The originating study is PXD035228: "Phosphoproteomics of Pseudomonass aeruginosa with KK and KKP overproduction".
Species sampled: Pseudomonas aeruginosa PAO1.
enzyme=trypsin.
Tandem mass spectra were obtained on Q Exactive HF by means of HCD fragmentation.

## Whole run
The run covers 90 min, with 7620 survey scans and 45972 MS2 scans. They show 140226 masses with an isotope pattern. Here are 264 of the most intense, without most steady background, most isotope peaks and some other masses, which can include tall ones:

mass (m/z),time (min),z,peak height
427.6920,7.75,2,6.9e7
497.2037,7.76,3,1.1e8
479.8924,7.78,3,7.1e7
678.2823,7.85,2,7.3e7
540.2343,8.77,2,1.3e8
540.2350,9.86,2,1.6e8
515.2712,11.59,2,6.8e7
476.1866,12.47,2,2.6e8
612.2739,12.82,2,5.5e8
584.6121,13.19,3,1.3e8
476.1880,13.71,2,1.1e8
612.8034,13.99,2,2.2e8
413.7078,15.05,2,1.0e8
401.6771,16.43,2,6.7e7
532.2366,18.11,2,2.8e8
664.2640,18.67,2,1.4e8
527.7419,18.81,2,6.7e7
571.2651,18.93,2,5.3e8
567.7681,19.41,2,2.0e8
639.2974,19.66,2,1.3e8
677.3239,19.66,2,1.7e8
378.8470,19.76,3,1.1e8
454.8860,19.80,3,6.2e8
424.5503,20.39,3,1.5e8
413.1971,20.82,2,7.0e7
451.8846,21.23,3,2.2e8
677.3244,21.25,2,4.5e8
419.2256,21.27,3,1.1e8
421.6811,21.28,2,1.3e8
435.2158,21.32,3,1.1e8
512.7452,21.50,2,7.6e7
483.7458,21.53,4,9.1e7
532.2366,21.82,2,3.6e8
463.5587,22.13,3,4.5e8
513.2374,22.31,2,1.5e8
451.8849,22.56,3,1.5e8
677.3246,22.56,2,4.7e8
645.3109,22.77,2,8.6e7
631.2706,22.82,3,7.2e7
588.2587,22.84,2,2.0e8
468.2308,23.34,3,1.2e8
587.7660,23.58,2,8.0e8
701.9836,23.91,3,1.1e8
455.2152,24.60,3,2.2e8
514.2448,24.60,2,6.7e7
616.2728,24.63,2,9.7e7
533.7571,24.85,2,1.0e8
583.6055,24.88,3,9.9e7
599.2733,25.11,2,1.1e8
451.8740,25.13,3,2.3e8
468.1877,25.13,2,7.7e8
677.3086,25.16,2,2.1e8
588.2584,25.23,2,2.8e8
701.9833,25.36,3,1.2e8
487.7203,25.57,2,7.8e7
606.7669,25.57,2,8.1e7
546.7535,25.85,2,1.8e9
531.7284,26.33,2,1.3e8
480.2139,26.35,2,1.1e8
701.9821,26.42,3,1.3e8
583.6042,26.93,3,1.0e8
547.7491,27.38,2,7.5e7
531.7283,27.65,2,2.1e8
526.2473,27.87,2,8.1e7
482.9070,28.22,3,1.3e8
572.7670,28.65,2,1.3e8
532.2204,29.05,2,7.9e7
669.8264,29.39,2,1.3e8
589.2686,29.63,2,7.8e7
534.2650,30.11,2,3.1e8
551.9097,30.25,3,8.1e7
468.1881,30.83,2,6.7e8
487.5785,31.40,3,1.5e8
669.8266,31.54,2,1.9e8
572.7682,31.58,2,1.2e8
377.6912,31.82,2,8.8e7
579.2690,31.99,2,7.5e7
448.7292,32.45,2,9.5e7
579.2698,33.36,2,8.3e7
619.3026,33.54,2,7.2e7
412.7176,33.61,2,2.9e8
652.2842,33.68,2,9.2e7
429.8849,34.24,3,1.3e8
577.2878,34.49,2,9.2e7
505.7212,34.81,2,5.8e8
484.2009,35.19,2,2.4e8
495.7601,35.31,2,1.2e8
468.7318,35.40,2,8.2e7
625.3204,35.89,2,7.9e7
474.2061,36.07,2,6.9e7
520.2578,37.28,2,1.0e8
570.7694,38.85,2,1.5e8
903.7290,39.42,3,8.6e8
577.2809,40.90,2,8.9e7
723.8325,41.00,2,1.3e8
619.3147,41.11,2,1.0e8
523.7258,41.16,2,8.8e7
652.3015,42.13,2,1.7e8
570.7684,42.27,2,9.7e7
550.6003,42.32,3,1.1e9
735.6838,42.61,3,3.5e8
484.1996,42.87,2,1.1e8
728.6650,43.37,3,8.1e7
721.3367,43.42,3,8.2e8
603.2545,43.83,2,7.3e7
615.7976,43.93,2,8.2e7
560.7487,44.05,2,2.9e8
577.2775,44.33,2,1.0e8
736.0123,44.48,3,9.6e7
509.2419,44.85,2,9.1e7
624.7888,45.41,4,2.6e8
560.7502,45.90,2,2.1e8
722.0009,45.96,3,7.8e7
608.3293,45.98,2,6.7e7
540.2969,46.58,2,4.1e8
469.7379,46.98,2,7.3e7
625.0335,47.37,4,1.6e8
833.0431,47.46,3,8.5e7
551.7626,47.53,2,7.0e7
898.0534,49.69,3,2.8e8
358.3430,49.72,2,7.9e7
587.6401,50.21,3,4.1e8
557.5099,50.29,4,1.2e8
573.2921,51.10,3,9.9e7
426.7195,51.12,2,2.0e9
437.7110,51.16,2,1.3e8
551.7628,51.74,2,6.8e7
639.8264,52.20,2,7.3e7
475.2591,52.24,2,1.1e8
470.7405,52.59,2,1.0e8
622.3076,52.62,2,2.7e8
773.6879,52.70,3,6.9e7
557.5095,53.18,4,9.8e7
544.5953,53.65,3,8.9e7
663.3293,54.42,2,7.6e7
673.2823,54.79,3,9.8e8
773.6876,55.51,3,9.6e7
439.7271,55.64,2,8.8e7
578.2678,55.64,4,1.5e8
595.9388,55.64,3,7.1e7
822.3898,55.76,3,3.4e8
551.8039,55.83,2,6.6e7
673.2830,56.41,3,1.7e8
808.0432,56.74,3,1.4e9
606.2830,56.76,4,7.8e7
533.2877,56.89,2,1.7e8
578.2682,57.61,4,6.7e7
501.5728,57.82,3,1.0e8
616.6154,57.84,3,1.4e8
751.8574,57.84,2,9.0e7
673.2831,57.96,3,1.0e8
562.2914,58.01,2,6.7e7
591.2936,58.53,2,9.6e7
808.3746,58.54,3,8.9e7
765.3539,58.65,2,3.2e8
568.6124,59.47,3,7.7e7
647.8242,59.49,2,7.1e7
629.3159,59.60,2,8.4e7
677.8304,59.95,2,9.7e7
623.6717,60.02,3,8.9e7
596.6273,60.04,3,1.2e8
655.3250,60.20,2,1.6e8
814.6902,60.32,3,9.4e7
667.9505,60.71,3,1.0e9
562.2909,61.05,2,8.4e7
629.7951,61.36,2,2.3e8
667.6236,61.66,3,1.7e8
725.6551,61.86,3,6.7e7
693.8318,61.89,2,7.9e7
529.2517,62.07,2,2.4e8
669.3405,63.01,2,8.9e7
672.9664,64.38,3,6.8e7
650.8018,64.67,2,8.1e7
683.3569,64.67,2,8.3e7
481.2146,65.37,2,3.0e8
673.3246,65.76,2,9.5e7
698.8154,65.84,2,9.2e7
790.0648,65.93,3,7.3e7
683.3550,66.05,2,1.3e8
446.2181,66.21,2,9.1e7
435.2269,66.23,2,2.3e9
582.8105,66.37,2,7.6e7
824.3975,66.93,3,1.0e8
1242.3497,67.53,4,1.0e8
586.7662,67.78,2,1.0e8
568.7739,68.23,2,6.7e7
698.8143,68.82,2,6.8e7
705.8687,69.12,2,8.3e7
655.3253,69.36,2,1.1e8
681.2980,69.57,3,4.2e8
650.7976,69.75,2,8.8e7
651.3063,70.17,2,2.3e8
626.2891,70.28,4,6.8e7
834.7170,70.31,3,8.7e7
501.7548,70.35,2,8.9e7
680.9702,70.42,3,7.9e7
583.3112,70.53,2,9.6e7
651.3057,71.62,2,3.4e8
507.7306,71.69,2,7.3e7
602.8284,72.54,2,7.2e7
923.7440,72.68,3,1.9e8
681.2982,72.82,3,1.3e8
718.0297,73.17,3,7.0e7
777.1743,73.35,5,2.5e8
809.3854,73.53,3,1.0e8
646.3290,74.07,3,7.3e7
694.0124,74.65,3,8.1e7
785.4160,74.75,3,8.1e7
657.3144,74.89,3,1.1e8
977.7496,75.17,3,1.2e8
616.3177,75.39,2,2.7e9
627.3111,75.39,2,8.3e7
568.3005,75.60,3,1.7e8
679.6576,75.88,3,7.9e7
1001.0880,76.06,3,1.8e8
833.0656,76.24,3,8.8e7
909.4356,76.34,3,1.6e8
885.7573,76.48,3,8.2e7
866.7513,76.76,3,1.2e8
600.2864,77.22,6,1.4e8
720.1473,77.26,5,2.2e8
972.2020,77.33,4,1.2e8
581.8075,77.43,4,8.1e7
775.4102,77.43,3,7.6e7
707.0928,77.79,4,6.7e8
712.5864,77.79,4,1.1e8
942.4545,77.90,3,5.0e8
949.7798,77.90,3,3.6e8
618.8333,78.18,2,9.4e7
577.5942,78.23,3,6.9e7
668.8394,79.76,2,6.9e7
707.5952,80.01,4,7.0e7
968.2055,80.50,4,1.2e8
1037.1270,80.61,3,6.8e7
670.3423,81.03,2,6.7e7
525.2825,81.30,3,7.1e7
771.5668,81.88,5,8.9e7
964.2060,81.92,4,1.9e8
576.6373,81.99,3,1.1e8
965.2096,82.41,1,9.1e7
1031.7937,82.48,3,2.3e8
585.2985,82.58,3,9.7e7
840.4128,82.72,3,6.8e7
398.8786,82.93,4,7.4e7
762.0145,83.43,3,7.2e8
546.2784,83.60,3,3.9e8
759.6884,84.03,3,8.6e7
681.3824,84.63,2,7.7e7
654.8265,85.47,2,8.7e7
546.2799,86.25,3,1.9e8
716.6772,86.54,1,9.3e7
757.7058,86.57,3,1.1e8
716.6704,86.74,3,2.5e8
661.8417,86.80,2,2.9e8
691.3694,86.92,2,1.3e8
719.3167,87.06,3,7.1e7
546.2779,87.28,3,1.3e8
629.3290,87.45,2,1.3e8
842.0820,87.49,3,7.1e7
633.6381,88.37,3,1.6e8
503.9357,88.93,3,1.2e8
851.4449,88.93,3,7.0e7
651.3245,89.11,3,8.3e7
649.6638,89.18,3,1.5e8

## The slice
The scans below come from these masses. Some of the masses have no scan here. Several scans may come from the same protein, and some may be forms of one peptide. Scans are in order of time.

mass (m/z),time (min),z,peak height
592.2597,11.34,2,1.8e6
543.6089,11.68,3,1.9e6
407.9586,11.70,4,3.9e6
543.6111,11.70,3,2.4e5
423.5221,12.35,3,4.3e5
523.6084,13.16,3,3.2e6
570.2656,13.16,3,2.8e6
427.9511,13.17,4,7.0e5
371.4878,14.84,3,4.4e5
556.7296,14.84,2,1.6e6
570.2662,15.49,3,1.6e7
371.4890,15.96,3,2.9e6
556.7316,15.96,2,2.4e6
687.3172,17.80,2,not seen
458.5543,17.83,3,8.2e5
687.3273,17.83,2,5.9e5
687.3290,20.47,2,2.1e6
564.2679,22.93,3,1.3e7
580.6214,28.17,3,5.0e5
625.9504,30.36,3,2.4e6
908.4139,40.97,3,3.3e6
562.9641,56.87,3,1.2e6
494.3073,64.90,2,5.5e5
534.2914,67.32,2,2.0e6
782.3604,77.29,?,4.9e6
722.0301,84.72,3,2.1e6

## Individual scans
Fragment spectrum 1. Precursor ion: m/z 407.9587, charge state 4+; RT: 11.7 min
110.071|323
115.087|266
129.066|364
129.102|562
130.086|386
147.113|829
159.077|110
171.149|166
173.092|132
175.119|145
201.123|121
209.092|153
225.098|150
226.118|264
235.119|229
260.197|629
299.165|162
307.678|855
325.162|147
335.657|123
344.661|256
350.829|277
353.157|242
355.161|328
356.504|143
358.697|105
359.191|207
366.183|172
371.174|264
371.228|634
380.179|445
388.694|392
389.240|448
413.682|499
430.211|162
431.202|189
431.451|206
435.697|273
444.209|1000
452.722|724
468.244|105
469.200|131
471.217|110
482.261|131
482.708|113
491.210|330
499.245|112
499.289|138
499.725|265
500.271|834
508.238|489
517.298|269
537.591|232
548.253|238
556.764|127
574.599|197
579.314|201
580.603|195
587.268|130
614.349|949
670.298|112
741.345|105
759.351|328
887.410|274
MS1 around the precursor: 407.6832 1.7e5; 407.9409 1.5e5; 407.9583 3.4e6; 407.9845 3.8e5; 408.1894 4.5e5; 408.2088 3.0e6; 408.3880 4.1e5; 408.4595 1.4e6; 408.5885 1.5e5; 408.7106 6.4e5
Best match: GASHPHTAQQPQELK
Match probability: 0.99
Lower-ranked matches: n/a
Protein: Large ribosomal subunit protein uL13 (rplM, Q9HVY2)
Peak labels:
110.071	imm(H)
129.066	b2
129.102	y1-H2O
130.086	y1-NH3
147.113	y1
159.077	AS internal
173.092	TA internal
225.098	SH internal
226.118	QP internal
235.119	HP internal
260.197	y2
299.165	y5-NH3 2+
307.678	y5 2+
325.162	a4
335.657	b7-H2O 2+
344.661	b7 2+
353.157	b4
355.161	PQE internal
371.174	b8-H2O 2+
371.228	y3-H2O
380.179	b8 2+
389.240	y3
435.697	b9-NH3 2+
444.209	b9 2+
468.244	PQEL internal
499.289	y4-H2O
499.725	b10-NH3 2+
500.271	y4-NH3
508.238	b10 2+
517.298	y4
548.253	b11-NH3 2+
556.764	b11 2+
587.268	b6
614.349	y5
670.298	b7-H2O
741.345	b8-H2O
759.351	b8
887.410	b9

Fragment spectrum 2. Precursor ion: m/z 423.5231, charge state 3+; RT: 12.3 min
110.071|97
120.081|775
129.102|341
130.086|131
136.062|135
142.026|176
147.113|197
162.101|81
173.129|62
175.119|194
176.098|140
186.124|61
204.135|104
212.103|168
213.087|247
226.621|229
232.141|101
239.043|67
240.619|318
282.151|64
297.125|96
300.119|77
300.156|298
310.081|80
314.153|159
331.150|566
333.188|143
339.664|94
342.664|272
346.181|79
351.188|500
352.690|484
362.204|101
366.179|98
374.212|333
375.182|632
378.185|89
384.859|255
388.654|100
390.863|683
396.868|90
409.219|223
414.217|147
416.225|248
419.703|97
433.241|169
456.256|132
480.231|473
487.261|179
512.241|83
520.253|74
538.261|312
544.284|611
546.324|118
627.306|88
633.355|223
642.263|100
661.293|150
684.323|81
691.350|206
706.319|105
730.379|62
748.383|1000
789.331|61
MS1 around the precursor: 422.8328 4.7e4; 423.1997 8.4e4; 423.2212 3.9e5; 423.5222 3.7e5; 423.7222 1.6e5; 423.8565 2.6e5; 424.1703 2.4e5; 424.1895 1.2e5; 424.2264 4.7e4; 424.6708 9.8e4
Best match: RGHEFGAT[Phospho]TGR
Match probability: 0.98
Lower-ranked matches: n/a
Protein: Adenylosuccinate synthetase (purA, Q9HUM6)
Peak labels:
110.071	imm(H)
120.081	imm(F)
175.119	y1
176.098	b3 2+
232.141	y2
240.619	b4 2+
310.081	GAT[Phospho] internal
314.153	b5 2+
333.188	y3
342.664	b6 2+
346.181	y7-H3PO4 2+
351.188	b3
378.185	b7 2+
390.863	p-H3PO4 3+
416.225	y4-H3PO4
419.703	b8-H3PO4 2+
480.231	b4
487.261	y5-H3PO4
544.284	y6-H3PO4
627.306	b5
642.263	y6
684.323	b6
691.350	y7-H3PO4
789.331	y7

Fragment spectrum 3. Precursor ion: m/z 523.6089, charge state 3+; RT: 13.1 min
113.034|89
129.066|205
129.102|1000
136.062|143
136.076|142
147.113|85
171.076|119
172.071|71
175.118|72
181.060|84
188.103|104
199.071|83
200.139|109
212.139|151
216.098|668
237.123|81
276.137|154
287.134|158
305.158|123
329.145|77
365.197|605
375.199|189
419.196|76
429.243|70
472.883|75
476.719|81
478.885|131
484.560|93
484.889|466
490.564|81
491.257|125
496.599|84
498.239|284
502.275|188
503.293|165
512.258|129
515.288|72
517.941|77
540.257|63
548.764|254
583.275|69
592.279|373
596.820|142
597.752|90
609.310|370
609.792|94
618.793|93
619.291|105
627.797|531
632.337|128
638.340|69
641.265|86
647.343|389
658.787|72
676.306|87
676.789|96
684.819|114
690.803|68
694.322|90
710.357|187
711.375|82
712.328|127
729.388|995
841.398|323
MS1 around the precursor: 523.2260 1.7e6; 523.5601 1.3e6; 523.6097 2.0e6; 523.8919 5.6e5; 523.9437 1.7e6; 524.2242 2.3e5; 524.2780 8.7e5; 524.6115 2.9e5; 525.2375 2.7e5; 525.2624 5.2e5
Best match: M[Oxidation]KTYTAKPETVQR
Match probability: 0.99
Lower-ranked matches: n/a
Protein: Large ribosomal subunit protein uL13 (rplM, Q9HVY2)
Peak labels:
136.076	imm(Y)
175.118	y1
212.139	b2-CH4SO
276.137	b2
365.197	y6 2+
429.243	y7 2+
502.275	p-CH4SO 3+
503.293	y4
515.288	y9 2+
596.820	y10 2+
632.337	y5
638.340	y11-H2O 2+
647.343	y11 2+
694.322	b6-H2O
711.375	y6-H2O
712.328	b6
729.388	y6

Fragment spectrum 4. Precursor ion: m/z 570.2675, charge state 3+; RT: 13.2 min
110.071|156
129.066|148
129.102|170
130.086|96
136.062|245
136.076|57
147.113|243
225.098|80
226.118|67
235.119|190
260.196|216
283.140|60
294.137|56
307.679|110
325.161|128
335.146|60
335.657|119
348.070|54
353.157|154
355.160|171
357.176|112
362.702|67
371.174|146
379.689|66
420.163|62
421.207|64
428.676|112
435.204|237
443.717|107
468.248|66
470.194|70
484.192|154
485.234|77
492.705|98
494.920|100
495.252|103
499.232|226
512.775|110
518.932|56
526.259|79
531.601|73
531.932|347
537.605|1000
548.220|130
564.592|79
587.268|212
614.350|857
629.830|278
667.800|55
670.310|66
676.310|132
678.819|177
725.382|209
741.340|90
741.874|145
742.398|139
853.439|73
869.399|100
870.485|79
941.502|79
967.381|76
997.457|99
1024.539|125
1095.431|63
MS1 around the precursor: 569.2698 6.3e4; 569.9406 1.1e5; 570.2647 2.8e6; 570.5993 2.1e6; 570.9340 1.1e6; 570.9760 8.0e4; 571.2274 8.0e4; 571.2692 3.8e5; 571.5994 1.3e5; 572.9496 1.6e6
Relative to scan 1, this peptide measures about 79.97 Da heavier. The peaks in common include that scan's b2, b4, b6, y1, y2, y5 and y5 2+. Moved by the same mass, divided by the ion's charge: that scan's b8 2+ to 420.163, b9 to 967.381, b9 2+ to 484.192, b10 2+ to 548.220.
Best match: GASHPHT[Phospho]AQQPQELK
Match probability: 0.99
Lower-ranked matches: n/a
Protein: Large ribosomal subunit protein uL13 (rplM, Q9HVY2)
Peak labels:
110.071	imm(H)
129.066	b2
129.102	y1-H2O
130.086	y1-NH3
147.113	y1
225.098	SH internal
226.118	QP internal
235.119	HP internal
260.196	y2
294.137	b6 2+
307.679	y5 2+
325.161	a4
335.146	b4-H2O
335.657	b7-H3PO4 2+
353.157	b4
355.160	PQE internal
362.702	y6-H2O 2+
371.174	b8-H3PO4 2+
420.163	b8 2+
435.204	b9-H3PO4 2+
468.248	PQEL internal
484.192	b9 2+
499.232	b10-H3PO4 2+
512.775	y9-H3PO4 2+
537.605	p-H3PO4 3+
548.220	b10 2+
564.592	p-NH3 3+
587.268	b6
614.350	y5
629.830	y11-H3PO4 2+
670.310	b7-H3PO4
676.310	b13-H3PO4 2+
678.819	y11 2+
725.382	y6-NH3
741.340	b8-H3PO4
741.874	y13-H3PO4 2+
853.439	y7-NH3
869.399	b9-H3PO4
941.502	y8
967.381	b9
997.457	b10-H3PO4
1024.539	y9-H3PO4
1095.431	b10

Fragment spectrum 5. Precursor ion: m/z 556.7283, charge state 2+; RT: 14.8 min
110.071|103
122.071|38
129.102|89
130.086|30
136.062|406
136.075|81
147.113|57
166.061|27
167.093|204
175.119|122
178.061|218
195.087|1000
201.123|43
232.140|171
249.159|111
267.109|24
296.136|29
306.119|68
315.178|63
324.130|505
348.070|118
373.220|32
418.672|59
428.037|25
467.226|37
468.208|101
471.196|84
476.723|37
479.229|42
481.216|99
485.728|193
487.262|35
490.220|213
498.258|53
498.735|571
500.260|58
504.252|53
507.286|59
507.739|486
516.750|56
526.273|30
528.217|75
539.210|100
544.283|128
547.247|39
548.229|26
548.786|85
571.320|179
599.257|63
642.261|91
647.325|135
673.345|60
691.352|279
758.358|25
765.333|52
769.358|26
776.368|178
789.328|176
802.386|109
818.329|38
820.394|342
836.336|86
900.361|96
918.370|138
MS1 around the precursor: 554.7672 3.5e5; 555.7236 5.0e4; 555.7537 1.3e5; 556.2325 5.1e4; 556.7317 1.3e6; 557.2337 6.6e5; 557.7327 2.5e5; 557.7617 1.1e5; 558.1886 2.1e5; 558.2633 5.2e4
Compared with scan 2, this peptide measures about 156.11 Da lighter. The peaks in common include that scan's y1, y2, y6 and y7. Shifted by that mass: that scan's b3 to 195.087 (b2 here), b4 to 324.130 (b3 here), b5 to 471.196 (b4 here), b6 to 528.217 (b5 here).
Best match: GHEFGATT[Phospho]GR
Match probability: 0.85
Lower-ranked matches: GHEFGAT[Phospho]TGR (prob. 0.15)
Same sequence; the site is what is uncertain.
Protein: Adenylosuccinate synthetase (purA, Q9HUM6)
Peak labels (best match):
110.071	imm(H)
167.093	a2
175.119	y1
195.087	b2
232.140	y2
267.109	HE internal
296.136	a3
306.119	b3-H2O
315.178	y3-H3PO4
324.130	b3
471.196	b4
479.229	y9-H3PO4 2+
487.262	y5-H3PO4
507.739	p-H3PO4 2+
528.217	b5
544.283	y6-H3PO4
599.257	b6
642.261	y6
691.352	y7-H3PO4
789.328	y7
820.394	y8-H3PO4
900.361	y8-H2O
918.370	y8

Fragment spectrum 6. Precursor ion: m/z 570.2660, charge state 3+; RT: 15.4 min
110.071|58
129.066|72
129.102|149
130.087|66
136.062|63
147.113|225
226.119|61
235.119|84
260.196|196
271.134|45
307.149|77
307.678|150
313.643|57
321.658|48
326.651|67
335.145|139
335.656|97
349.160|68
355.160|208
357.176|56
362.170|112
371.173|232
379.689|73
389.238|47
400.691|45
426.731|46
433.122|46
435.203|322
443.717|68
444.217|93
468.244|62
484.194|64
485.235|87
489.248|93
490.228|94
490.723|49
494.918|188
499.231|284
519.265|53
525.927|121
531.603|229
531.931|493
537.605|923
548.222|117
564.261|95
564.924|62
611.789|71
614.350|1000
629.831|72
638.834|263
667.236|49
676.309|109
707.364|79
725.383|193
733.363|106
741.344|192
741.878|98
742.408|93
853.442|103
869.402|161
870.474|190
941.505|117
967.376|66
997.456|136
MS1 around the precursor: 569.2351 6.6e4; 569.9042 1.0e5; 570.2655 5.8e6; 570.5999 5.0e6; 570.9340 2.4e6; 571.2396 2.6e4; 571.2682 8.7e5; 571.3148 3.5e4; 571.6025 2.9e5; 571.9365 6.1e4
The same precursor as scan 4, but 2 min later. A modification may sit on another residue here, which would move the fragments between the two sites. The peaks in common include scan 4's b9, b9 2+, b10 2+, y1, y2, y5, y5 2+ and y8.
Best match: GAS[Phospho]HPHTAQQPQELK
Match probability: 0.99
Lower-ranked matches: n/a
Protein: Large ribosomal subunit protein uL13 (rplM, Q9HVY2)
Peak labels:
110.071	imm(H)
129.066	b2
129.102	y1-H2O
130.087	y1-NH3
147.113	y1
226.119	QP internal
235.119	HP internal
260.196	y2
307.678	y5 2+
335.145	b4-H3PO4
335.656	b7-H3PO4 2+
355.160	PQE internal
371.173	b8-H3PO4 2+
389.238	y3
426.731	y7-H2O 2+
433.122	b4
435.203	b9-H3PO4 2+
468.244	PQEL internal
484.194	b9 2+
499.231	b10-H3PO4 2+
537.605	p-H3PO4 3+
548.222	b10 2+
564.261	p-H2O 3+
611.789	b12-H3PO4 2+
614.350	y5
629.831	y11-H2O 2+
638.834	y11 2+
667.236	b6
676.309	b13-H3PO4 2+
707.364	y12 2+
725.383	y6-NH3
741.344	b8-H3PO4
741.878	y13-H3PO4 2+
742.408	y6
853.442	y7-NH3
869.402	b9-H3PO4
870.474	y7
941.505	y8
967.376	b9
997.456	b10-H3PO4

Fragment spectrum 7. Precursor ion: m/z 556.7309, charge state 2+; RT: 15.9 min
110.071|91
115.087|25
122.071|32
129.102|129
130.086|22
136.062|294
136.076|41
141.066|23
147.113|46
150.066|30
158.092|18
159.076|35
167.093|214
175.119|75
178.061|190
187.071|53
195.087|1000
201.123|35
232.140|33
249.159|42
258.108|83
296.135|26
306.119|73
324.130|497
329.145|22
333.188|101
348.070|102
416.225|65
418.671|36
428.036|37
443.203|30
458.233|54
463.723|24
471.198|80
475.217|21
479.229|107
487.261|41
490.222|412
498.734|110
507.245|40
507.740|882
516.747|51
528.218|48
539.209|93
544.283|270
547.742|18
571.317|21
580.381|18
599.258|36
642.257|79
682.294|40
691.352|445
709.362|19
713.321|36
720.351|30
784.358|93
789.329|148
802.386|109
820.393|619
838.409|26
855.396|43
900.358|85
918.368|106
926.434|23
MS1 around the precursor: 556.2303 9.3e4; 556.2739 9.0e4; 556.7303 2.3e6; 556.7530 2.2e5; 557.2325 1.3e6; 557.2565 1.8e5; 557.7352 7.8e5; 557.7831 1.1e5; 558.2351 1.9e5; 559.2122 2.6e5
Same precursor as scan 5. A modification may sit on another residue here, which would move the fragments between the two sites. Recurring here: that scan's b4, b5, b6, y1, y2, y6, y7 and y8.
Best match: GHEFGAT[Phospho]TGR
Match probability: 0.98
Lower-ranked matches: n/a
Protein: Adenylosuccinate synthetase (purA, Q9HUM6)
Peak labels:
110.071	imm(H)
141.066	TG-H2O internal
158.092	y1-NH3
159.076	TG internal
167.093	a2
175.119	y1
195.087	b2
232.140	y2
296.135	a3
306.119	b3-H2O
324.130	b3
333.188	y3
416.225	y4-H3PO4
443.203	a4
471.198	b4
479.229	y9-H3PO4 2+
487.261	y5-H3PO4
507.740	p-H3PO4 2+
528.218	b5
544.283	y6-H3PO4
599.258	b6
642.257	y6
682.294	b7-H3PO4
691.352	y7-H3PO4
789.329	y7
820.393	y8-H3PO4
900.358	y8-H2O
918.368	y8

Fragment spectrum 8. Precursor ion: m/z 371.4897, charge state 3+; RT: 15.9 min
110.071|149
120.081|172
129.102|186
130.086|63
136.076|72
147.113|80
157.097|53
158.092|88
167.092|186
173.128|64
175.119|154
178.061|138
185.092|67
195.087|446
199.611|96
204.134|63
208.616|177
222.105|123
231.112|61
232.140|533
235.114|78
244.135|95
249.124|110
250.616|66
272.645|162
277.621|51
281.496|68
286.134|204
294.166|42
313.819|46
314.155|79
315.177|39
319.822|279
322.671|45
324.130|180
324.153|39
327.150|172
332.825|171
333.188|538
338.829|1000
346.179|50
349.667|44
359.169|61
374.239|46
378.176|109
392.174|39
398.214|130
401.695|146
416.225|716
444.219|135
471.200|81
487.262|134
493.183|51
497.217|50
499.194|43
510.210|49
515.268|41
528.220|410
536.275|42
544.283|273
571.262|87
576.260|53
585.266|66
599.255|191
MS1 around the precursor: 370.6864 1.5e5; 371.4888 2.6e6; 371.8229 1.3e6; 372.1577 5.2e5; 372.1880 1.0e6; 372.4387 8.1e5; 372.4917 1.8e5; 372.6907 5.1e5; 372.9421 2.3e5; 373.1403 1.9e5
Same neutral mass as scan 7, at another charge and at about the same time. Recurring here: that scan's b2, b3, b4, b5, b6, y1, y2 and y3.
Best match: GHEFGAT[Phospho]TGR
Match probability: 0.80
Lower-ranked matches: GHEFGATT[Phospho]GR (prob. 0.20)
Same sequence; the site is what is uncertain.
Protein: Adenylosuccinate synthetase (purA, Q9HUM6)
Peak labels (best match):
110.071	imm(H)
120.081	imm(F)
158.092	y1-NH3
167.092	a2
175.119	y1
195.087	b2
208.616	y4-H3PO4 2+
232.140	y2
244.135	y5-H3PO4 2+
272.645	y6-H3PO4 2+
315.177	y3-H2O
324.130	b3
333.188	y3
338.829	p-H3PO4 3+
346.179	y7-H3PO4 2+
392.174	b8-H3PO4 2+
416.225	y4-H3PO4
471.200	b4
487.262	y5-H3PO4
510.210	b5-H2O
528.220	b5
544.283	y6-H3PO4
571.262	a6
599.255	b6

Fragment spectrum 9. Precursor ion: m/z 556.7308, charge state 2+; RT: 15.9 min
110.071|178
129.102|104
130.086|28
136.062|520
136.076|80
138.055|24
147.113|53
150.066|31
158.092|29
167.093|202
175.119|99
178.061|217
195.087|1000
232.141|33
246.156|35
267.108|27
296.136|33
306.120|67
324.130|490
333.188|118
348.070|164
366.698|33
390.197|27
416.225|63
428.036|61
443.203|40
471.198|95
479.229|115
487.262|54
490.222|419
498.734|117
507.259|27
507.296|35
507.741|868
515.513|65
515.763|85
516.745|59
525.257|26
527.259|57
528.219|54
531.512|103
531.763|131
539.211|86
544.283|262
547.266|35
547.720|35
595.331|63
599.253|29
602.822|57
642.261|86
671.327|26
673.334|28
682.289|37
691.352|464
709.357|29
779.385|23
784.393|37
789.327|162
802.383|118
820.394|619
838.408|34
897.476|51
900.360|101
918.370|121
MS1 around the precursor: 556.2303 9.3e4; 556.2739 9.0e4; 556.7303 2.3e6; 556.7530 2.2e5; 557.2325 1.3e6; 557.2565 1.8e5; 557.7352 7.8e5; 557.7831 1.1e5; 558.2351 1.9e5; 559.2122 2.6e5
The same precursor as scan 7 and at about the same time. Shared peaks include that scan's b5, b6, y1, y2, y3, y6, y7 and y8.
Best match: GHEFGAT[Phospho]TGR
Match probability: 0.98
Lower-ranked matches: n/a
Protein: Adenylosuccinate synthetase (purA, Q9HUM6)
Peak labels:
110.071	imm(H)
158.092	y1-NH3
167.093	a2
175.119	y1
195.087	b2
232.141	y2
267.108	HE internal
296.136	a3
306.120	b3-H2O
324.130	b3
333.188	y3
416.225	y4-H3PO4
443.203	a4
471.198	b4
479.229	y9-H3PO4 2+
487.262	y5-H3PO4
507.741	p-H3PO4 2+
528.219	b5
544.283	y6-H3PO4
547.720	p-H2O 2+
599.253	b6
642.261	y6
682.289	b7-H3PO4
691.352	y7-H3PO4
789.327	y7
820.394	y8-H3PO4
900.360	y8-H2O
918.370	y8

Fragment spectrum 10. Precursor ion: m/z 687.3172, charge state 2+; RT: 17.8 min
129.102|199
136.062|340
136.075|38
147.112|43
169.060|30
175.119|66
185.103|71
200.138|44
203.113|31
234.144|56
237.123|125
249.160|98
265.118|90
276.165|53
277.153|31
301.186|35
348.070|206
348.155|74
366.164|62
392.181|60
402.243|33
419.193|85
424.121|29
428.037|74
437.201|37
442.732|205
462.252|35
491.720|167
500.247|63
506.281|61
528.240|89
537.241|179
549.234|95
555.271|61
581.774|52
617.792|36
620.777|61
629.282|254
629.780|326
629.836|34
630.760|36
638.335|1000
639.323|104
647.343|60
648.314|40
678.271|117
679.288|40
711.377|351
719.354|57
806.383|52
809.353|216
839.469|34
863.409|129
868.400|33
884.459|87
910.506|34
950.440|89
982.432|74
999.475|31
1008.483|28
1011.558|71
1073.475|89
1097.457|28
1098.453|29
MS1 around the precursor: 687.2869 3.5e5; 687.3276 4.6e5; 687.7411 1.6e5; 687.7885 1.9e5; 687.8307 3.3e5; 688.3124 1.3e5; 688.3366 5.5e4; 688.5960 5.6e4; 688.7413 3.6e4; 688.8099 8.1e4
Best match: TYTAKPET[Phospho]VQR
Match probability: 0.90
Lower-ranked matches: n/a
Protein: Large ribosomal subunit protein uL13 (rplM, Q9HVY2)
Peak labels:
136.075	imm(Y)
175.119	y1
237.123	a2
265.118	b2
301.186	TAK internal
348.155	b3-H2O
366.164	b3
402.243	y3
419.193	b4-H2O
437.201	b4
506.281	y9-H3PO4 2+
555.271	y9 2+
638.335	p-H3PO4 2+
711.377	y6-H3PO4
809.353	y6
839.469	y7-H3PO4
910.506	y8-H3PO4
1008.483	y8
1011.558	y9-H3PO4

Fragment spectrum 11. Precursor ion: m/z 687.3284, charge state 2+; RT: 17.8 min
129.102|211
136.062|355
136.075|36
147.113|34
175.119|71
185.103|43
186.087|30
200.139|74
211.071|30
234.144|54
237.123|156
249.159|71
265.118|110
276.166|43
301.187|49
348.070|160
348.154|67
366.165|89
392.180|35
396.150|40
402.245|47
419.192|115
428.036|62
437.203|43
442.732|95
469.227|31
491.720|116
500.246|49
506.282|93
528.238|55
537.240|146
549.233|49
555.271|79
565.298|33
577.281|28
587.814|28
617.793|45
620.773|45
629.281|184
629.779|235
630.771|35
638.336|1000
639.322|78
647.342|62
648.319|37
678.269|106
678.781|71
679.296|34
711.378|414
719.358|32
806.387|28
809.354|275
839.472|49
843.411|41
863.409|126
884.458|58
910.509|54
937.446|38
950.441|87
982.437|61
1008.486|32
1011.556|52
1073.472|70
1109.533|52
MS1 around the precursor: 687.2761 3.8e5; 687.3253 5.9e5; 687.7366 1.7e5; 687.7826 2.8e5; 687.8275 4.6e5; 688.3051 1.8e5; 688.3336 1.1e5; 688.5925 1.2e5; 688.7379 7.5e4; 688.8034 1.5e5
The same precursor as scan 10 and at about the same time. Recurring here: scan 10's b2, b3, b4, y1, y3, y6, y8 and y9 2+.
Best match: TYTAKPET[Phospho]VQR
Match probability: 0.99
Lower-ranked matches: n/a
Protein: Large ribosomal subunit protein uL13 (rplM, Q9HVY2)
Peak labels:
136.075	imm(Y)
175.119	y1
200.139	AK internal
237.123	a2
265.118	b2
301.187	TAK internal
348.154	b3-H2O
366.165	b3
402.245	y3
419.192	b4-H2O
437.203	b4
469.227	y7 2+
506.282	y9-H3PO4 2+
555.271	y9 2+
565.298	b5
587.814	y10-H3PO4 2+
638.336	p-H3PO4 2+
711.378	y6-H3PO4
809.354	y6
839.472	y7-H3PO4
910.509	y8-H3PO4
937.446	y7
1008.486	y8
1011.556	y9-H3PO4
1109.533	y9

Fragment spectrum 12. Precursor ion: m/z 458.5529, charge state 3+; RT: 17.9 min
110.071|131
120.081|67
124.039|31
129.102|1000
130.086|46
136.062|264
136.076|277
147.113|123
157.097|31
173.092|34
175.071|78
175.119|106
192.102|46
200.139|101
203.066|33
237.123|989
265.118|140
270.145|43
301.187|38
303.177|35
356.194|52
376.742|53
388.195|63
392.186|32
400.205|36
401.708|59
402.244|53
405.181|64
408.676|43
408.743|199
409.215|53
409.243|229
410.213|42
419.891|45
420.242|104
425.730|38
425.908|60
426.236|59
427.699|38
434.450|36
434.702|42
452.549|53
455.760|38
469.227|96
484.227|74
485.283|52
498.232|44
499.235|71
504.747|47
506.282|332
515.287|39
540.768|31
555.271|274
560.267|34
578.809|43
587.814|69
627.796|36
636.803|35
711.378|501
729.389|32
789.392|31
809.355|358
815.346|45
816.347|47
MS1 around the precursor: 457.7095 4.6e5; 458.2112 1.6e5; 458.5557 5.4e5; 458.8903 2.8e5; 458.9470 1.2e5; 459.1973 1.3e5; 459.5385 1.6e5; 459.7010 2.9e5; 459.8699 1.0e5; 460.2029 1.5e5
The same neutral mass as scan 11, in a different charge state and at about the same time. The peaks in common include scan 11's b2, y1, y3, y6, y7 2+ and y9 2+.
Best match: TYTAKPET[Phospho]VQR
Match probability: 0.99
Lower-ranked matches: n/a
Protein: Large ribosomal subunit protein uL13 (rplM, Q9HVY2)
Peak labels:
136.076	imm(Y)
173.092	TA internal
175.119	y1
200.139	AK internal
237.123	a2
265.118	b2
301.187	TAK internal
303.177	y2
356.194	y6-H3PO4 2+
402.244	y3
405.181	y6 2+
420.242	y7-H3PO4 2+
426.236	AKPE internal
452.549	p-H2O 3+
455.760	y8-H3PO4 2+
469.227	y7 2+
485.283	y4-H3PO4
504.747	y8 2+
506.282	y9-H3PO4 2+
555.271	y9 2+
587.814	y10-H3PO4 2+
627.796	y10-H2O 2+
636.803	y10 2+
711.378	y6-H3PO4
809.355	y6

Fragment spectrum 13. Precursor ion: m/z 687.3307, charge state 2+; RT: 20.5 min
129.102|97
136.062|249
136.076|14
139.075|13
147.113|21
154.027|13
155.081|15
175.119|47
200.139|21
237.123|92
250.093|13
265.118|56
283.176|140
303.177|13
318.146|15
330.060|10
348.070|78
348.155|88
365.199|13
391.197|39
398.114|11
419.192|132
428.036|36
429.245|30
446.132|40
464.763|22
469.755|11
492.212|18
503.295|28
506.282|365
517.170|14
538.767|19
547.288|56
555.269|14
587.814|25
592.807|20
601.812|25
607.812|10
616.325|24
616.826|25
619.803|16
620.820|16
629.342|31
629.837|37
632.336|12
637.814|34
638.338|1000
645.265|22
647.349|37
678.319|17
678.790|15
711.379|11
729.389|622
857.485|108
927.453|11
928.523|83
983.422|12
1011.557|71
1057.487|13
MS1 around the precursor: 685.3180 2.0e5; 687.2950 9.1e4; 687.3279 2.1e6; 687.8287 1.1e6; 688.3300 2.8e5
The same precursor as scan 11, but 3 min later. A modification may sit on another residue here, which would move the fragments between the two sites. Shared peaks include scan 11's b2, y1 and y9 2+.
Best match: TYT[Phospho]AKPETVQR
Match probability: 0.99
Lower-ranked matches: n/a
Protein: Large ribosomal subunit protein uL13 (rplM, Q9HVY2)
Peak labels:
136.076	imm(Y)
175.119	y1
200.139	AK internal
237.123	a2
265.118	b2
303.177	y2
348.155	b3-H3PO4
365.199	y6 2+
419.192	b4-H3PO4
429.245	y7 2+
446.132	b3
464.763	y8 2+
503.295	y4
506.282	y9-H3PO4 2+
517.170	b4
547.288	b5-H3PO4
555.269	y9 2+
587.814	y10-H3PO4 2+
632.336	y5
638.338	p-H3PO4 2+
645.265	b5
678.319	p-H2O 2+
711.379	y6-H2O
729.389	y6
857.485	y7
928.523	y8
1011.557	y9-H3PO4

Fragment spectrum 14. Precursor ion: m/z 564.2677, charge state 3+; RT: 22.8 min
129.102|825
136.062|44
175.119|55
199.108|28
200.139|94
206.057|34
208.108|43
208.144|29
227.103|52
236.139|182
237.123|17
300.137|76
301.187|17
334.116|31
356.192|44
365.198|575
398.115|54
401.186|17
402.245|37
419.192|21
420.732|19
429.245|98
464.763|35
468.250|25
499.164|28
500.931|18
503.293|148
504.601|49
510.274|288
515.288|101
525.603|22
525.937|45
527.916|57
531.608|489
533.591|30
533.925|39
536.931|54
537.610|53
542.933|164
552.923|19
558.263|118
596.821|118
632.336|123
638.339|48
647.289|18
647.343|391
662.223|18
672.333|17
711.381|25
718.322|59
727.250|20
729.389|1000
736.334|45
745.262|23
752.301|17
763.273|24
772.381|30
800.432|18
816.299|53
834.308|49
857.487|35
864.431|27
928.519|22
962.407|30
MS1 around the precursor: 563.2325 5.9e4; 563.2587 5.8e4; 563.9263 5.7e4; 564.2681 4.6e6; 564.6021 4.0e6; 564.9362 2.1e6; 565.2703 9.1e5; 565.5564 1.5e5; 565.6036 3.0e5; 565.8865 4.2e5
Against scan 3, this peptide measures about 121.98 Da heavier. Recurring here: scan 3's y1, y4, y5, y6, y6 2+, y7 2+, y9 2+ and y10 2+. Shifted by that mass: scan 3's b6 to 834.308.
Best match: [Acetyl]-M[Oxidation]KT[Phospho]YTAKPETVQR
Match probability: 0.99
Lower-ranked matches: n/a
Protein: Large ribosomal subunit protein uL13 (rplM, Q9HVY2)
Peak labels:
175.119	y1
199.108	PE-CO internal
200.139	AK internal
227.103	PE internal
300.137	b2-H2O
301.187	TAK internal
356.192	y6-H2O 2+
365.198	y6 2+
401.186	b3-H3PO4
402.245	y3
420.732	y7-NH3 2+
429.245	y7 2+
464.763	y8 2+
499.164	b3
503.293	y4
515.288	y9 2+
531.608	p-H3PO4 3+
542.933	p-CH4SO 3+
558.263	p-H2O 3+
596.821	y10 2+
632.336	y5
638.339	y11-H3PO4 2+
662.223	b4
711.381	y6-H2O
729.389	y6
736.334	b6-H3PO4
745.262	b5-H2O
763.273	b5
816.299	b6-H2O
834.308	b6
857.487	y7
864.431	b7-H3PO4
928.519	y8
962.407	b7

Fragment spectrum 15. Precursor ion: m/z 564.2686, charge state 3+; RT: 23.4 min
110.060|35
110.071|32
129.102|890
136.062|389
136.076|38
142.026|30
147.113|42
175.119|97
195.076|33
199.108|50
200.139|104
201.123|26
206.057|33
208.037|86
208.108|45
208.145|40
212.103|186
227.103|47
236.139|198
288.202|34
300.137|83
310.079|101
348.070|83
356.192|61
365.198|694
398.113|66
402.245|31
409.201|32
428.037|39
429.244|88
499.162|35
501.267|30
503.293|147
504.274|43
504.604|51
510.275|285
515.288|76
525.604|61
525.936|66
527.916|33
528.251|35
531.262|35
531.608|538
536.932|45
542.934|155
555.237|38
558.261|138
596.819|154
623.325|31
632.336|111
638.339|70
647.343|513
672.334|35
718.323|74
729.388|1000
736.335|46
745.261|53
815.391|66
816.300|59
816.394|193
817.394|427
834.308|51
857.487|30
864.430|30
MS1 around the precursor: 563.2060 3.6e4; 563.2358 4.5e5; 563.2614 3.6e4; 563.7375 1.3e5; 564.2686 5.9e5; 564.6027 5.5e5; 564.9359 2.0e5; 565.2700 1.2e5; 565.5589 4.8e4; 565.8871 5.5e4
The same precursor as scan 14. The peaks in common include scan 14's y4, y5, y6, y6 2+, y7, y7 2+, y9 2+ and y10 2+.
Best match: [Acetyl]-M[Oxidation]KT[Phospho]YTAKPETVQR
Match probability: 0.99
Lower-ranked matches: n/a
Protein: Large ribosomal subunit protein uL13 (rplM, Q9HVY2)
Peak labels:
136.076	imm(Y)
175.119	y1
199.108	PE-CO internal
200.139	AK internal
201.123	TV internal
227.103	PE internal
300.137	b2-H2O
356.192	y6-H2O 2+
365.198	y6 2+
402.245	y3
429.244	y7 2+
499.162	b3
503.293	y4
515.288	y9 2+
531.608	p-H3PO4 3+
542.934	p-CH4SO 3+
558.261	p-H2O 3+
596.819	y10 2+
632.336	y5
638.339	y11-H3PO4 2+
729.388	y6
736.335	b6-H3PO4
745.261	b5-H2O
816.300	b6-H2O
834.308	b6
857.487	y7
864.430	b7-H3PO4

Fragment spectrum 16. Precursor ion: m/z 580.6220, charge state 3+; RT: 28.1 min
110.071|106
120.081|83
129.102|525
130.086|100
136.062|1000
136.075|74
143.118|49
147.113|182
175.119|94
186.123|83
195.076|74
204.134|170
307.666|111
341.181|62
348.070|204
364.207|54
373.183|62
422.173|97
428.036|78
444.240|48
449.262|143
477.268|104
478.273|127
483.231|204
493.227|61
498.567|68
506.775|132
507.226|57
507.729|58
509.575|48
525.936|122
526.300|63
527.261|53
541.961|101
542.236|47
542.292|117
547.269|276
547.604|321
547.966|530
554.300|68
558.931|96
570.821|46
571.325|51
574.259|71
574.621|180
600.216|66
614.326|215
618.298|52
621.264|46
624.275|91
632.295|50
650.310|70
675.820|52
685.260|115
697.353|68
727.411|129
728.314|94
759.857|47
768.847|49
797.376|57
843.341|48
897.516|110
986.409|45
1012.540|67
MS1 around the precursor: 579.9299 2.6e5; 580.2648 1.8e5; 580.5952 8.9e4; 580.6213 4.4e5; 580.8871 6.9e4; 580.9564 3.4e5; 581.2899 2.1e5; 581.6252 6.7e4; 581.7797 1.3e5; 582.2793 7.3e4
Best match: FRT[Phospho]DKN[Deamidated]GIIHSSVGK
Match probability: 0.90
Lower-ranked matches: n/a
Protein: Large ribosomal subunit protein uL1 (rplA, Q9HWC6)
Peak labels:
110.071	imm(H)
120.081	imm(F)
129.102	y1-H2O
130.086	y1-NH3
147.113	y1
186.123	y2-H2O
204.134	y2
307.666	y6 2+
364.207	y7 2+
373.183	b6-H3PO4 2+
422.173	b6 2+
449.262	y9 2+
477.268	y5
506.775	y10 2+
507.226	b8 2+
507.729	b8 2+ M+1
547.966	p-H3PO4 3+
570.821	y11 2+
571.325	y11 2+ M+1
574.621	p-H2O 3+
600.216	b4
614.326	y6
632.295	b10 2+
675.820	b11 2+
727.411	y7
728.314	b5
759.857	b13-H2O 2+
797.376	b14 2+
843.341	b6
897.516	y9
1012.540	y10

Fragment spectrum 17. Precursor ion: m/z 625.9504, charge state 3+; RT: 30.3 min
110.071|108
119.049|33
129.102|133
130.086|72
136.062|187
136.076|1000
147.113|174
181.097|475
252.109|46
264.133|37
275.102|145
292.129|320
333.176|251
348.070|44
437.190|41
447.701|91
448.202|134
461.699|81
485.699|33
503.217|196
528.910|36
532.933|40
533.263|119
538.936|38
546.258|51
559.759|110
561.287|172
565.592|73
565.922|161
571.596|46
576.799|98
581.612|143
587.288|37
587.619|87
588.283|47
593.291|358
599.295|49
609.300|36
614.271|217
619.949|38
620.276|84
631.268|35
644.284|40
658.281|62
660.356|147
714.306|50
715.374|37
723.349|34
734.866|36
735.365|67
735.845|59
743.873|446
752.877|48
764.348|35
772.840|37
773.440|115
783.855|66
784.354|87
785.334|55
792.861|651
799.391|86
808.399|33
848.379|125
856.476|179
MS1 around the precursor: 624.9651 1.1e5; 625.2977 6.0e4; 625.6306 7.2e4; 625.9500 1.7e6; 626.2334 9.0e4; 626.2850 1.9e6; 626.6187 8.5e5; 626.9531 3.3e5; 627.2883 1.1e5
Best match: YQGGHNAGHT[Phospho]LVIDGEK
Match probability: 0.99
Lower-ranked matches: n/a
Protein: Adenylosuccinate synthetase (purA, Q9HUM6)
Peak labels:
110.071	imm(H)
129.102	y1-H2O
130.086	y1-NH3
136.076	imm(Y)
147.113	y1
252.109	HN internal
264.133	a2
275.102	b2-NH3
292.129	b2
333.176	y3
448.202	y4
461.699	b9 2+
503.217	b10-H3PO4 2+
528.910	y15 3+
546.258	y9 2+
559.759	b11-H3PO4 2+
561.287	y5
571.596	y16 3+
593.291	p-H3PO4 3+
609.300	b12-H3PO4 2+
619.949	p-H2O 3+
620.276	p-NH3 3+
658.281	b12 2+
660.356	y6
723.349	b14-H3PO4 2+
735.845	y13 2+
743.873	y15-H3PO4 2+
764.348	y14 2+
773.440	y7
783.855	y15-H2O 2+
784.354	y15-NH3 2+
785.334	b8
792.861	y15 2+
848.379	y16-NH3 2+
856.476	y8-H3PO4

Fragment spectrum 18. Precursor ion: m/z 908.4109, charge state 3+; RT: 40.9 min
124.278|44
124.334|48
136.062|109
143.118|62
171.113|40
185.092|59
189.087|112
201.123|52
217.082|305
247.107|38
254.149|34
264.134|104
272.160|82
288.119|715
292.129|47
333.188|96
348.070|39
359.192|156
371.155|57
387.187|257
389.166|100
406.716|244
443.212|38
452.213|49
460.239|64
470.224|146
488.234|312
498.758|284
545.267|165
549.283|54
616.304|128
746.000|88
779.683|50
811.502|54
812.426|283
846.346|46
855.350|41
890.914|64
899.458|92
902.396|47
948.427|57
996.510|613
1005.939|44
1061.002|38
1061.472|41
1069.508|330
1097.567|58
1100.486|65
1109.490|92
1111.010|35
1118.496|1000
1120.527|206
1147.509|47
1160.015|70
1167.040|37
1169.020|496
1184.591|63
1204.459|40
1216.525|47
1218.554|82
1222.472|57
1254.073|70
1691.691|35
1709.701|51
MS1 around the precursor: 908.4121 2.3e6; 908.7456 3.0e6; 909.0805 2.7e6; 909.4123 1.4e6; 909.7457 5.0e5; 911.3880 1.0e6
Best match: SEAVTPQDDARTS[Phospho]TSTPSPVAPDASR
Match probability: 0.45
Lower-ranked matches: SEAVTPQDDART[Phospho]STSTPSPVAPDASR (prob. 0.30); SEAVTPQDDARTST[Phospho]STPSPVAPDASR (prob. 0.25)
Same sequence; the site is what is uncertain.
Protein: Heme biosynthesis operon protein HemX (PA5258, Q9HTT7)
Peak labels (best match):
143.118	AV-CO internal
171.113	AV internal
185.092	PS internal
189.087	a2
201.123	VT internal
217.082	b2
254.149	AVT-H2O internal
264.134	y5-H2O 2+
272.160	AVT internal
288.119	b3
333.188	y3
359.192	a4
371.155	PDAS internal
387.187	b4
406.716	y8 2+
460.239	a5
470.224	b5-H2O
488.234	b5
498.758	y10 2+
545.267	y5
549.283	y11 2+
616.304	y6
812.426	y8
855.350	b16-H2O 2+
890.914	y17 2+
899.458	y9
948.427	y18 2+
996.510	y10
1005.939	y19 2+
1069.508	y21-H3PO4 2+
1097.567	y11
1109.490	y21-H2O 2+
1118.496	y21 2+
1160.015	y22-H2O 2+
1169.020	y22 2+
1184.591	y12
1218.554	y23 2+
1254.073	y24 2+
1709.701	b16-H2O

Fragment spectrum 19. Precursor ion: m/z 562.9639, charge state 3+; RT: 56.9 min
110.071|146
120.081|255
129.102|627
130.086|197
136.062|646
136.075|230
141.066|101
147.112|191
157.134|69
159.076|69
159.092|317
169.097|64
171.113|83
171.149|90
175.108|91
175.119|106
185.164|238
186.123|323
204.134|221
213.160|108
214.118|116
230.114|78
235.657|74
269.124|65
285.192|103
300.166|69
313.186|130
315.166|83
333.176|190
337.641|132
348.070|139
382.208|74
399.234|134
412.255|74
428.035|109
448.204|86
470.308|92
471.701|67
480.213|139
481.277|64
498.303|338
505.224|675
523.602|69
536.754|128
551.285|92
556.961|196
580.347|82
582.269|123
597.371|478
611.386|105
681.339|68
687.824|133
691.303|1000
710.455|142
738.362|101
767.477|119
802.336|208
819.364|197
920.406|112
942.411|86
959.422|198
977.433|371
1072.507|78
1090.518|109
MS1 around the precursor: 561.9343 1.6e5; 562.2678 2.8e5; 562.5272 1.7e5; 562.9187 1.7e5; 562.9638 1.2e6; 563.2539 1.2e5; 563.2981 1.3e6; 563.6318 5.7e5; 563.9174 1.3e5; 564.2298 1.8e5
Best match: GKNVVVLGTQWGDEGK
Match probability: 0.99
Lower-ranked matches: n/a
Protein: Adenylosuccinate synthetase (purA, Q9HUM6)
Peak labels:
129.102	y1-H2O
130.086	y1-NH3
141.066	GT-H2O internal
147.112	y1
159.076	GT internal
159.092	imm(W)
169.097	b2-NH3
171.113	LG internal
185.164	VL-CO internal
186.123	b2
204.134	y2
213.160	VL internal
214.118	NV internal
230.114	TQ internal
300.166	b3
313.186	NVV internal
315.166	y3-H2O
333.176	y3
337.641	y6-NH3 2+
382.208	b4-NH3
399.234	b4
412.255	NVVV internal
448.204	y4
470.308	a5
480.213	y9-H2O 2+
481.277	b5-NH3
498.303	b5
505.224	y5
536.754	y10-H2O 2+
556.961	p-H2O 3+
580.347	b6-NH3
597.371	b6
691.303	y6
710.455	b7
767.477	b8
802.336	y7-NH3
819.364	y7
920.406	y8
959.422	y9-H2O
977.433	y9
1072.507	y10-H2O
1090.518	y10

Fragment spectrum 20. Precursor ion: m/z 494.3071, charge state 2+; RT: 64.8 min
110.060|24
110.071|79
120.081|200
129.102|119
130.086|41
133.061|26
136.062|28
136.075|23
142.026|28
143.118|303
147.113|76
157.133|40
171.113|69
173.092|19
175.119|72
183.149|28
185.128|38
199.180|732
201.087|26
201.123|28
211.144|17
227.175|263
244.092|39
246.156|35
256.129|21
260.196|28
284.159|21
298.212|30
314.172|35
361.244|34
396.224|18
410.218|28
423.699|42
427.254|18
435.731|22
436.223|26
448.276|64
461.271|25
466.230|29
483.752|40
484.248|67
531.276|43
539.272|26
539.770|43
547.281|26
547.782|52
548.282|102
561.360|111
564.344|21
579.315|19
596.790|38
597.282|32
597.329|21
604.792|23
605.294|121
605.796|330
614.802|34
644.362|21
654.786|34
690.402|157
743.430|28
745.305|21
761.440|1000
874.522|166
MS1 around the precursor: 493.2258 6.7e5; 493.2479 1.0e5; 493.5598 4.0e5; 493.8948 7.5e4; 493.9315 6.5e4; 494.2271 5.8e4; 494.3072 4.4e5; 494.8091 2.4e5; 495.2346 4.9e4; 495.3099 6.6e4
Best match: LLAELSTIK
Match probability: 0.99
Lower-ranked matches: n/a
Protein: Large ribosomal subunit protein uL1 (rplA, Q9HWC6)
Peak labels:
129.102	y1-H2O
130.086	y1-NH3
147.113	y1
157.133	LA-CO internal
173.092	AE-CO internal
185.128	LA internal
199.180	a2
201.087	AE internal
201.123	LS internal
227.175	b2
260.196	y2
298.212	b3
314.172	LAE internal
361.244	y3
427.254	b4
448.276	y4
561.360	y5
690.402	y6
743.430	y7-H2O
761.440	y7
874.522	y8

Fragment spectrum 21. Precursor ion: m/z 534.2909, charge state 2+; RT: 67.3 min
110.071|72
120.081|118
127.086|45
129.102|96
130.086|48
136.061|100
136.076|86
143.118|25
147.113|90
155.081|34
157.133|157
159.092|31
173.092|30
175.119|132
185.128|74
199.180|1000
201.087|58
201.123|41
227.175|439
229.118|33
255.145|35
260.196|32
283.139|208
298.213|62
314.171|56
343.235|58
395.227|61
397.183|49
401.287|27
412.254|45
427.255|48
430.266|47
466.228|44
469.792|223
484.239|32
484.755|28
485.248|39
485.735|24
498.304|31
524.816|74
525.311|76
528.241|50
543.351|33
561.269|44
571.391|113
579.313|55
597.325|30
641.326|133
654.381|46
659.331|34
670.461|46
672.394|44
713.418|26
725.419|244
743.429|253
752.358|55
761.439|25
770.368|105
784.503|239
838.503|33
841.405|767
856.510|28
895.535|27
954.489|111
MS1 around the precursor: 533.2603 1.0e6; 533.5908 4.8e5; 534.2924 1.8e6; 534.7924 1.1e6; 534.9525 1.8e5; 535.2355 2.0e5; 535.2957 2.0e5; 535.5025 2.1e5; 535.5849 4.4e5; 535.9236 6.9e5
Relative to scan 20, this peptide measures about 79.97 Da heavier. The peaks in common include scan 20's b2, b3, b4, y1 and y2. Moved by the same mass: that scan's y4 to 528.241, y5 to 641.326, y6 to 770.368, y7 to 841.405, y8 to 954.489.
Best match: LLAELST[Phospho]IK
Match probability: 0.85
Lower-ranked matches: LLAELS[Phospho]TIK (prob. 0.15)
Same sequence; the site is what is uncertain.
Protein: Large ribosomal subunit protein uL1 (rplA, Q9HWC6)
Peak labels (best match):
129.102	y1-H2O
130.086	y1-NH3
147.113	y1
157.133	LA-CO internal
173.092	AE-CO internal
185.128	LA internal
199.180	a2
201.087	AE internal
201.123	LS internal
227.175	b2
260.196	y2
298.213	b3
314.171	LAE internal
343.235	y3-H3PO4
427.255	b4
430.266	y4-H3PO4
528.241	y4
543.351	y5-H3PO4
641.326	y5
672.394	y6-H3PO4
743.429	y7-H3PO4
752.358	y6-H2O
770.368	y6
841.405	y7
856.510	y8-H3PO4
954.489	y8

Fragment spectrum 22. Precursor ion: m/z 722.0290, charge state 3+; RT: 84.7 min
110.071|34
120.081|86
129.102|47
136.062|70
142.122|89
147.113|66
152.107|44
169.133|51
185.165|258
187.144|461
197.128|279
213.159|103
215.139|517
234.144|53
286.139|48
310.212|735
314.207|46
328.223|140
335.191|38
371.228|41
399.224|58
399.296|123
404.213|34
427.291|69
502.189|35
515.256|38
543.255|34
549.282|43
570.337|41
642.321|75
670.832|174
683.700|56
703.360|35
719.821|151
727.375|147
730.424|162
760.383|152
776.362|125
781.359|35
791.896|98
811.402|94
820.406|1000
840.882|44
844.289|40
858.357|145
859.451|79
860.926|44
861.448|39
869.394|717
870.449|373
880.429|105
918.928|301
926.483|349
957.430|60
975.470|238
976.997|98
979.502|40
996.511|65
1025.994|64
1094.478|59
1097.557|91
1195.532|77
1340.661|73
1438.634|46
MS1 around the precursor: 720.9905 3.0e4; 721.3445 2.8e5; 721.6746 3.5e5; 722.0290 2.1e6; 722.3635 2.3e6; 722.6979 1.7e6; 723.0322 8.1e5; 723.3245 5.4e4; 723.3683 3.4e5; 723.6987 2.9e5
Best match: LTLVGEIGWTHVGGLES[Phospho]TSK
Match probability: 0.95
Lower-ranked matches: n/a
Protein: DUF1302 domain-containing protein (PA3923, Q9HX90)
Peak labels:
110.071	imm(H)
129.102	y1-H2O
147.113	y1
185.165	LV-CO internal
187.144	a2
197.128	b2-H2O
213.159	LV internal
215.139	b2
234.144	y2
286.139	VGE internal
310.212	b3-H2O
314.207	TLV internal
328.223	b3
335.191	y3
371.228	TLVG internal
399.224	LVGE internal
399.296	a4
404.213	y4-H3PO4
427.291	b4
502.189	y4
549.282	y11-H3PO4 2+
642.321	y12-H3PO4 2+
670.832	y13-H3PO4 2+
703.360	y7-H3PO4
719.821	y13 2+
727.375	y14-H3PO4 2+
760.383	y8-H3PO4
776.362	y14 2+
791.896	y15-H3PO4 2+
820.406	y16-H3PO4 2+
840.882	y15 2+
858.357	y8
859.451	y9-H3PO4
869.394	y16 2+
918.928	y17 2+
926.483	y18-H3PO4 2+
957.430	y9
975.470	y18 2+
976.997	y19-H3PO4 2+
996.511	y10-H3PO4
1025.994	y19 2+
1094.478	y10
1097.557	y11-H3PO4
1195.532	y11
1340.661	y13-H3PO4
1438.634	y13

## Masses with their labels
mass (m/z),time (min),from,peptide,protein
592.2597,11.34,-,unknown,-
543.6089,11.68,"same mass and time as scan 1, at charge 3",GASHPHTAQQPQELK,rplM
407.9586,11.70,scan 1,GASHPHTAQQPQELK,rplM
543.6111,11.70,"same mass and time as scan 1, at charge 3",GASHPHTAQQPQELK,rplM
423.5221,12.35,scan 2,RGHEFGAT[Phospho]TGR,purA
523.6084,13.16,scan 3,M[Oxidation]KTYTAKPETVQR,rplM
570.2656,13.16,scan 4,GASHPHT[Phospho]AQQPQELK,rplM
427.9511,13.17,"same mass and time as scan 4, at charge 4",GASHPHT[Phospho]AQQPQELK,rplM
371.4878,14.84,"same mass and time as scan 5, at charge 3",GHEFGATT[Phospho]GR (site uncertain),purA
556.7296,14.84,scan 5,GHEFGATT[Phospho]GR (site uncertain),purA
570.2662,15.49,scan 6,GAS[Phospho]HPHTAQQPQELK,rplM
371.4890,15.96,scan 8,GHEFGAT[Phospho]TGR (site uncertain),purA
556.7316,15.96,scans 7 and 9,GHEFGAT[Phospho]TGR,purA
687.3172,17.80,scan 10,TYTAKPET[Phospho]VQR,rplM
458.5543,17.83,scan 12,TYTAKPET[Phospho]VQR,rplM
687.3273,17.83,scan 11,TYTAKPET[Phospho]VQR,rplM
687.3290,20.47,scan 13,TYT[Phospho]AKPETVQR,rplM
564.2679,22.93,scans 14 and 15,[Acetyl]-M[Oxidation]KT[Phospho]YTAKPETVQR,rplM
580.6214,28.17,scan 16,FRT[Phospho]DKN[Deamidated]GIIHSSVGK,rplA
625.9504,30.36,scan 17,YQGGHNAGHT[Phospho]LVIDGEK,purA
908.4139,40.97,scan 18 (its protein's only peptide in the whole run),SEAVTPQDDARTS[Phospho]TSTPSPVAPDASR (site uncertain),Heme biosynthesis operon protein HemX (Q9HTT7) (rests on one peptide)
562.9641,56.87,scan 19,GKNVVVLGTQWGDEGK,purA
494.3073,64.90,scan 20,LLAELSTIK,rplA
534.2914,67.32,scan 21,LLAELST[Phospho]IK (site uncertain),rplA
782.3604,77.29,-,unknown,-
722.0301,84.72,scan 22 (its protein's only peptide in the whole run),LTLVGEIGWTHVGGLES[Phospho]TSK,DUF1302 domain-containing protein (Q9HX90) (rests on one peptide)

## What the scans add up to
- Scans 1, 3, 4, 6, 10, 11, 12, 13, 14 and 15: 3 peptides of Large ribosomal subunit protein uL13 (rplM, Q9HVY2). These scans cover residues 1-13 and 127-141 of its 142 residues.
- Scans 2, 5, 7, 8, 9, 17 and 19: 4 peptides of Adenylosuccinate synthetase (purA, Q9HUM6). These scans cover residues 2-17, 34-50 and 294-304 of its 430 residues.
- Scans 16, 20 and 21: 2 peptides of Large ribosomal subunit protein uL1 (rplA, Q9HWC6). These scans cover residues 29-37 and 163-177 of its 231 residues.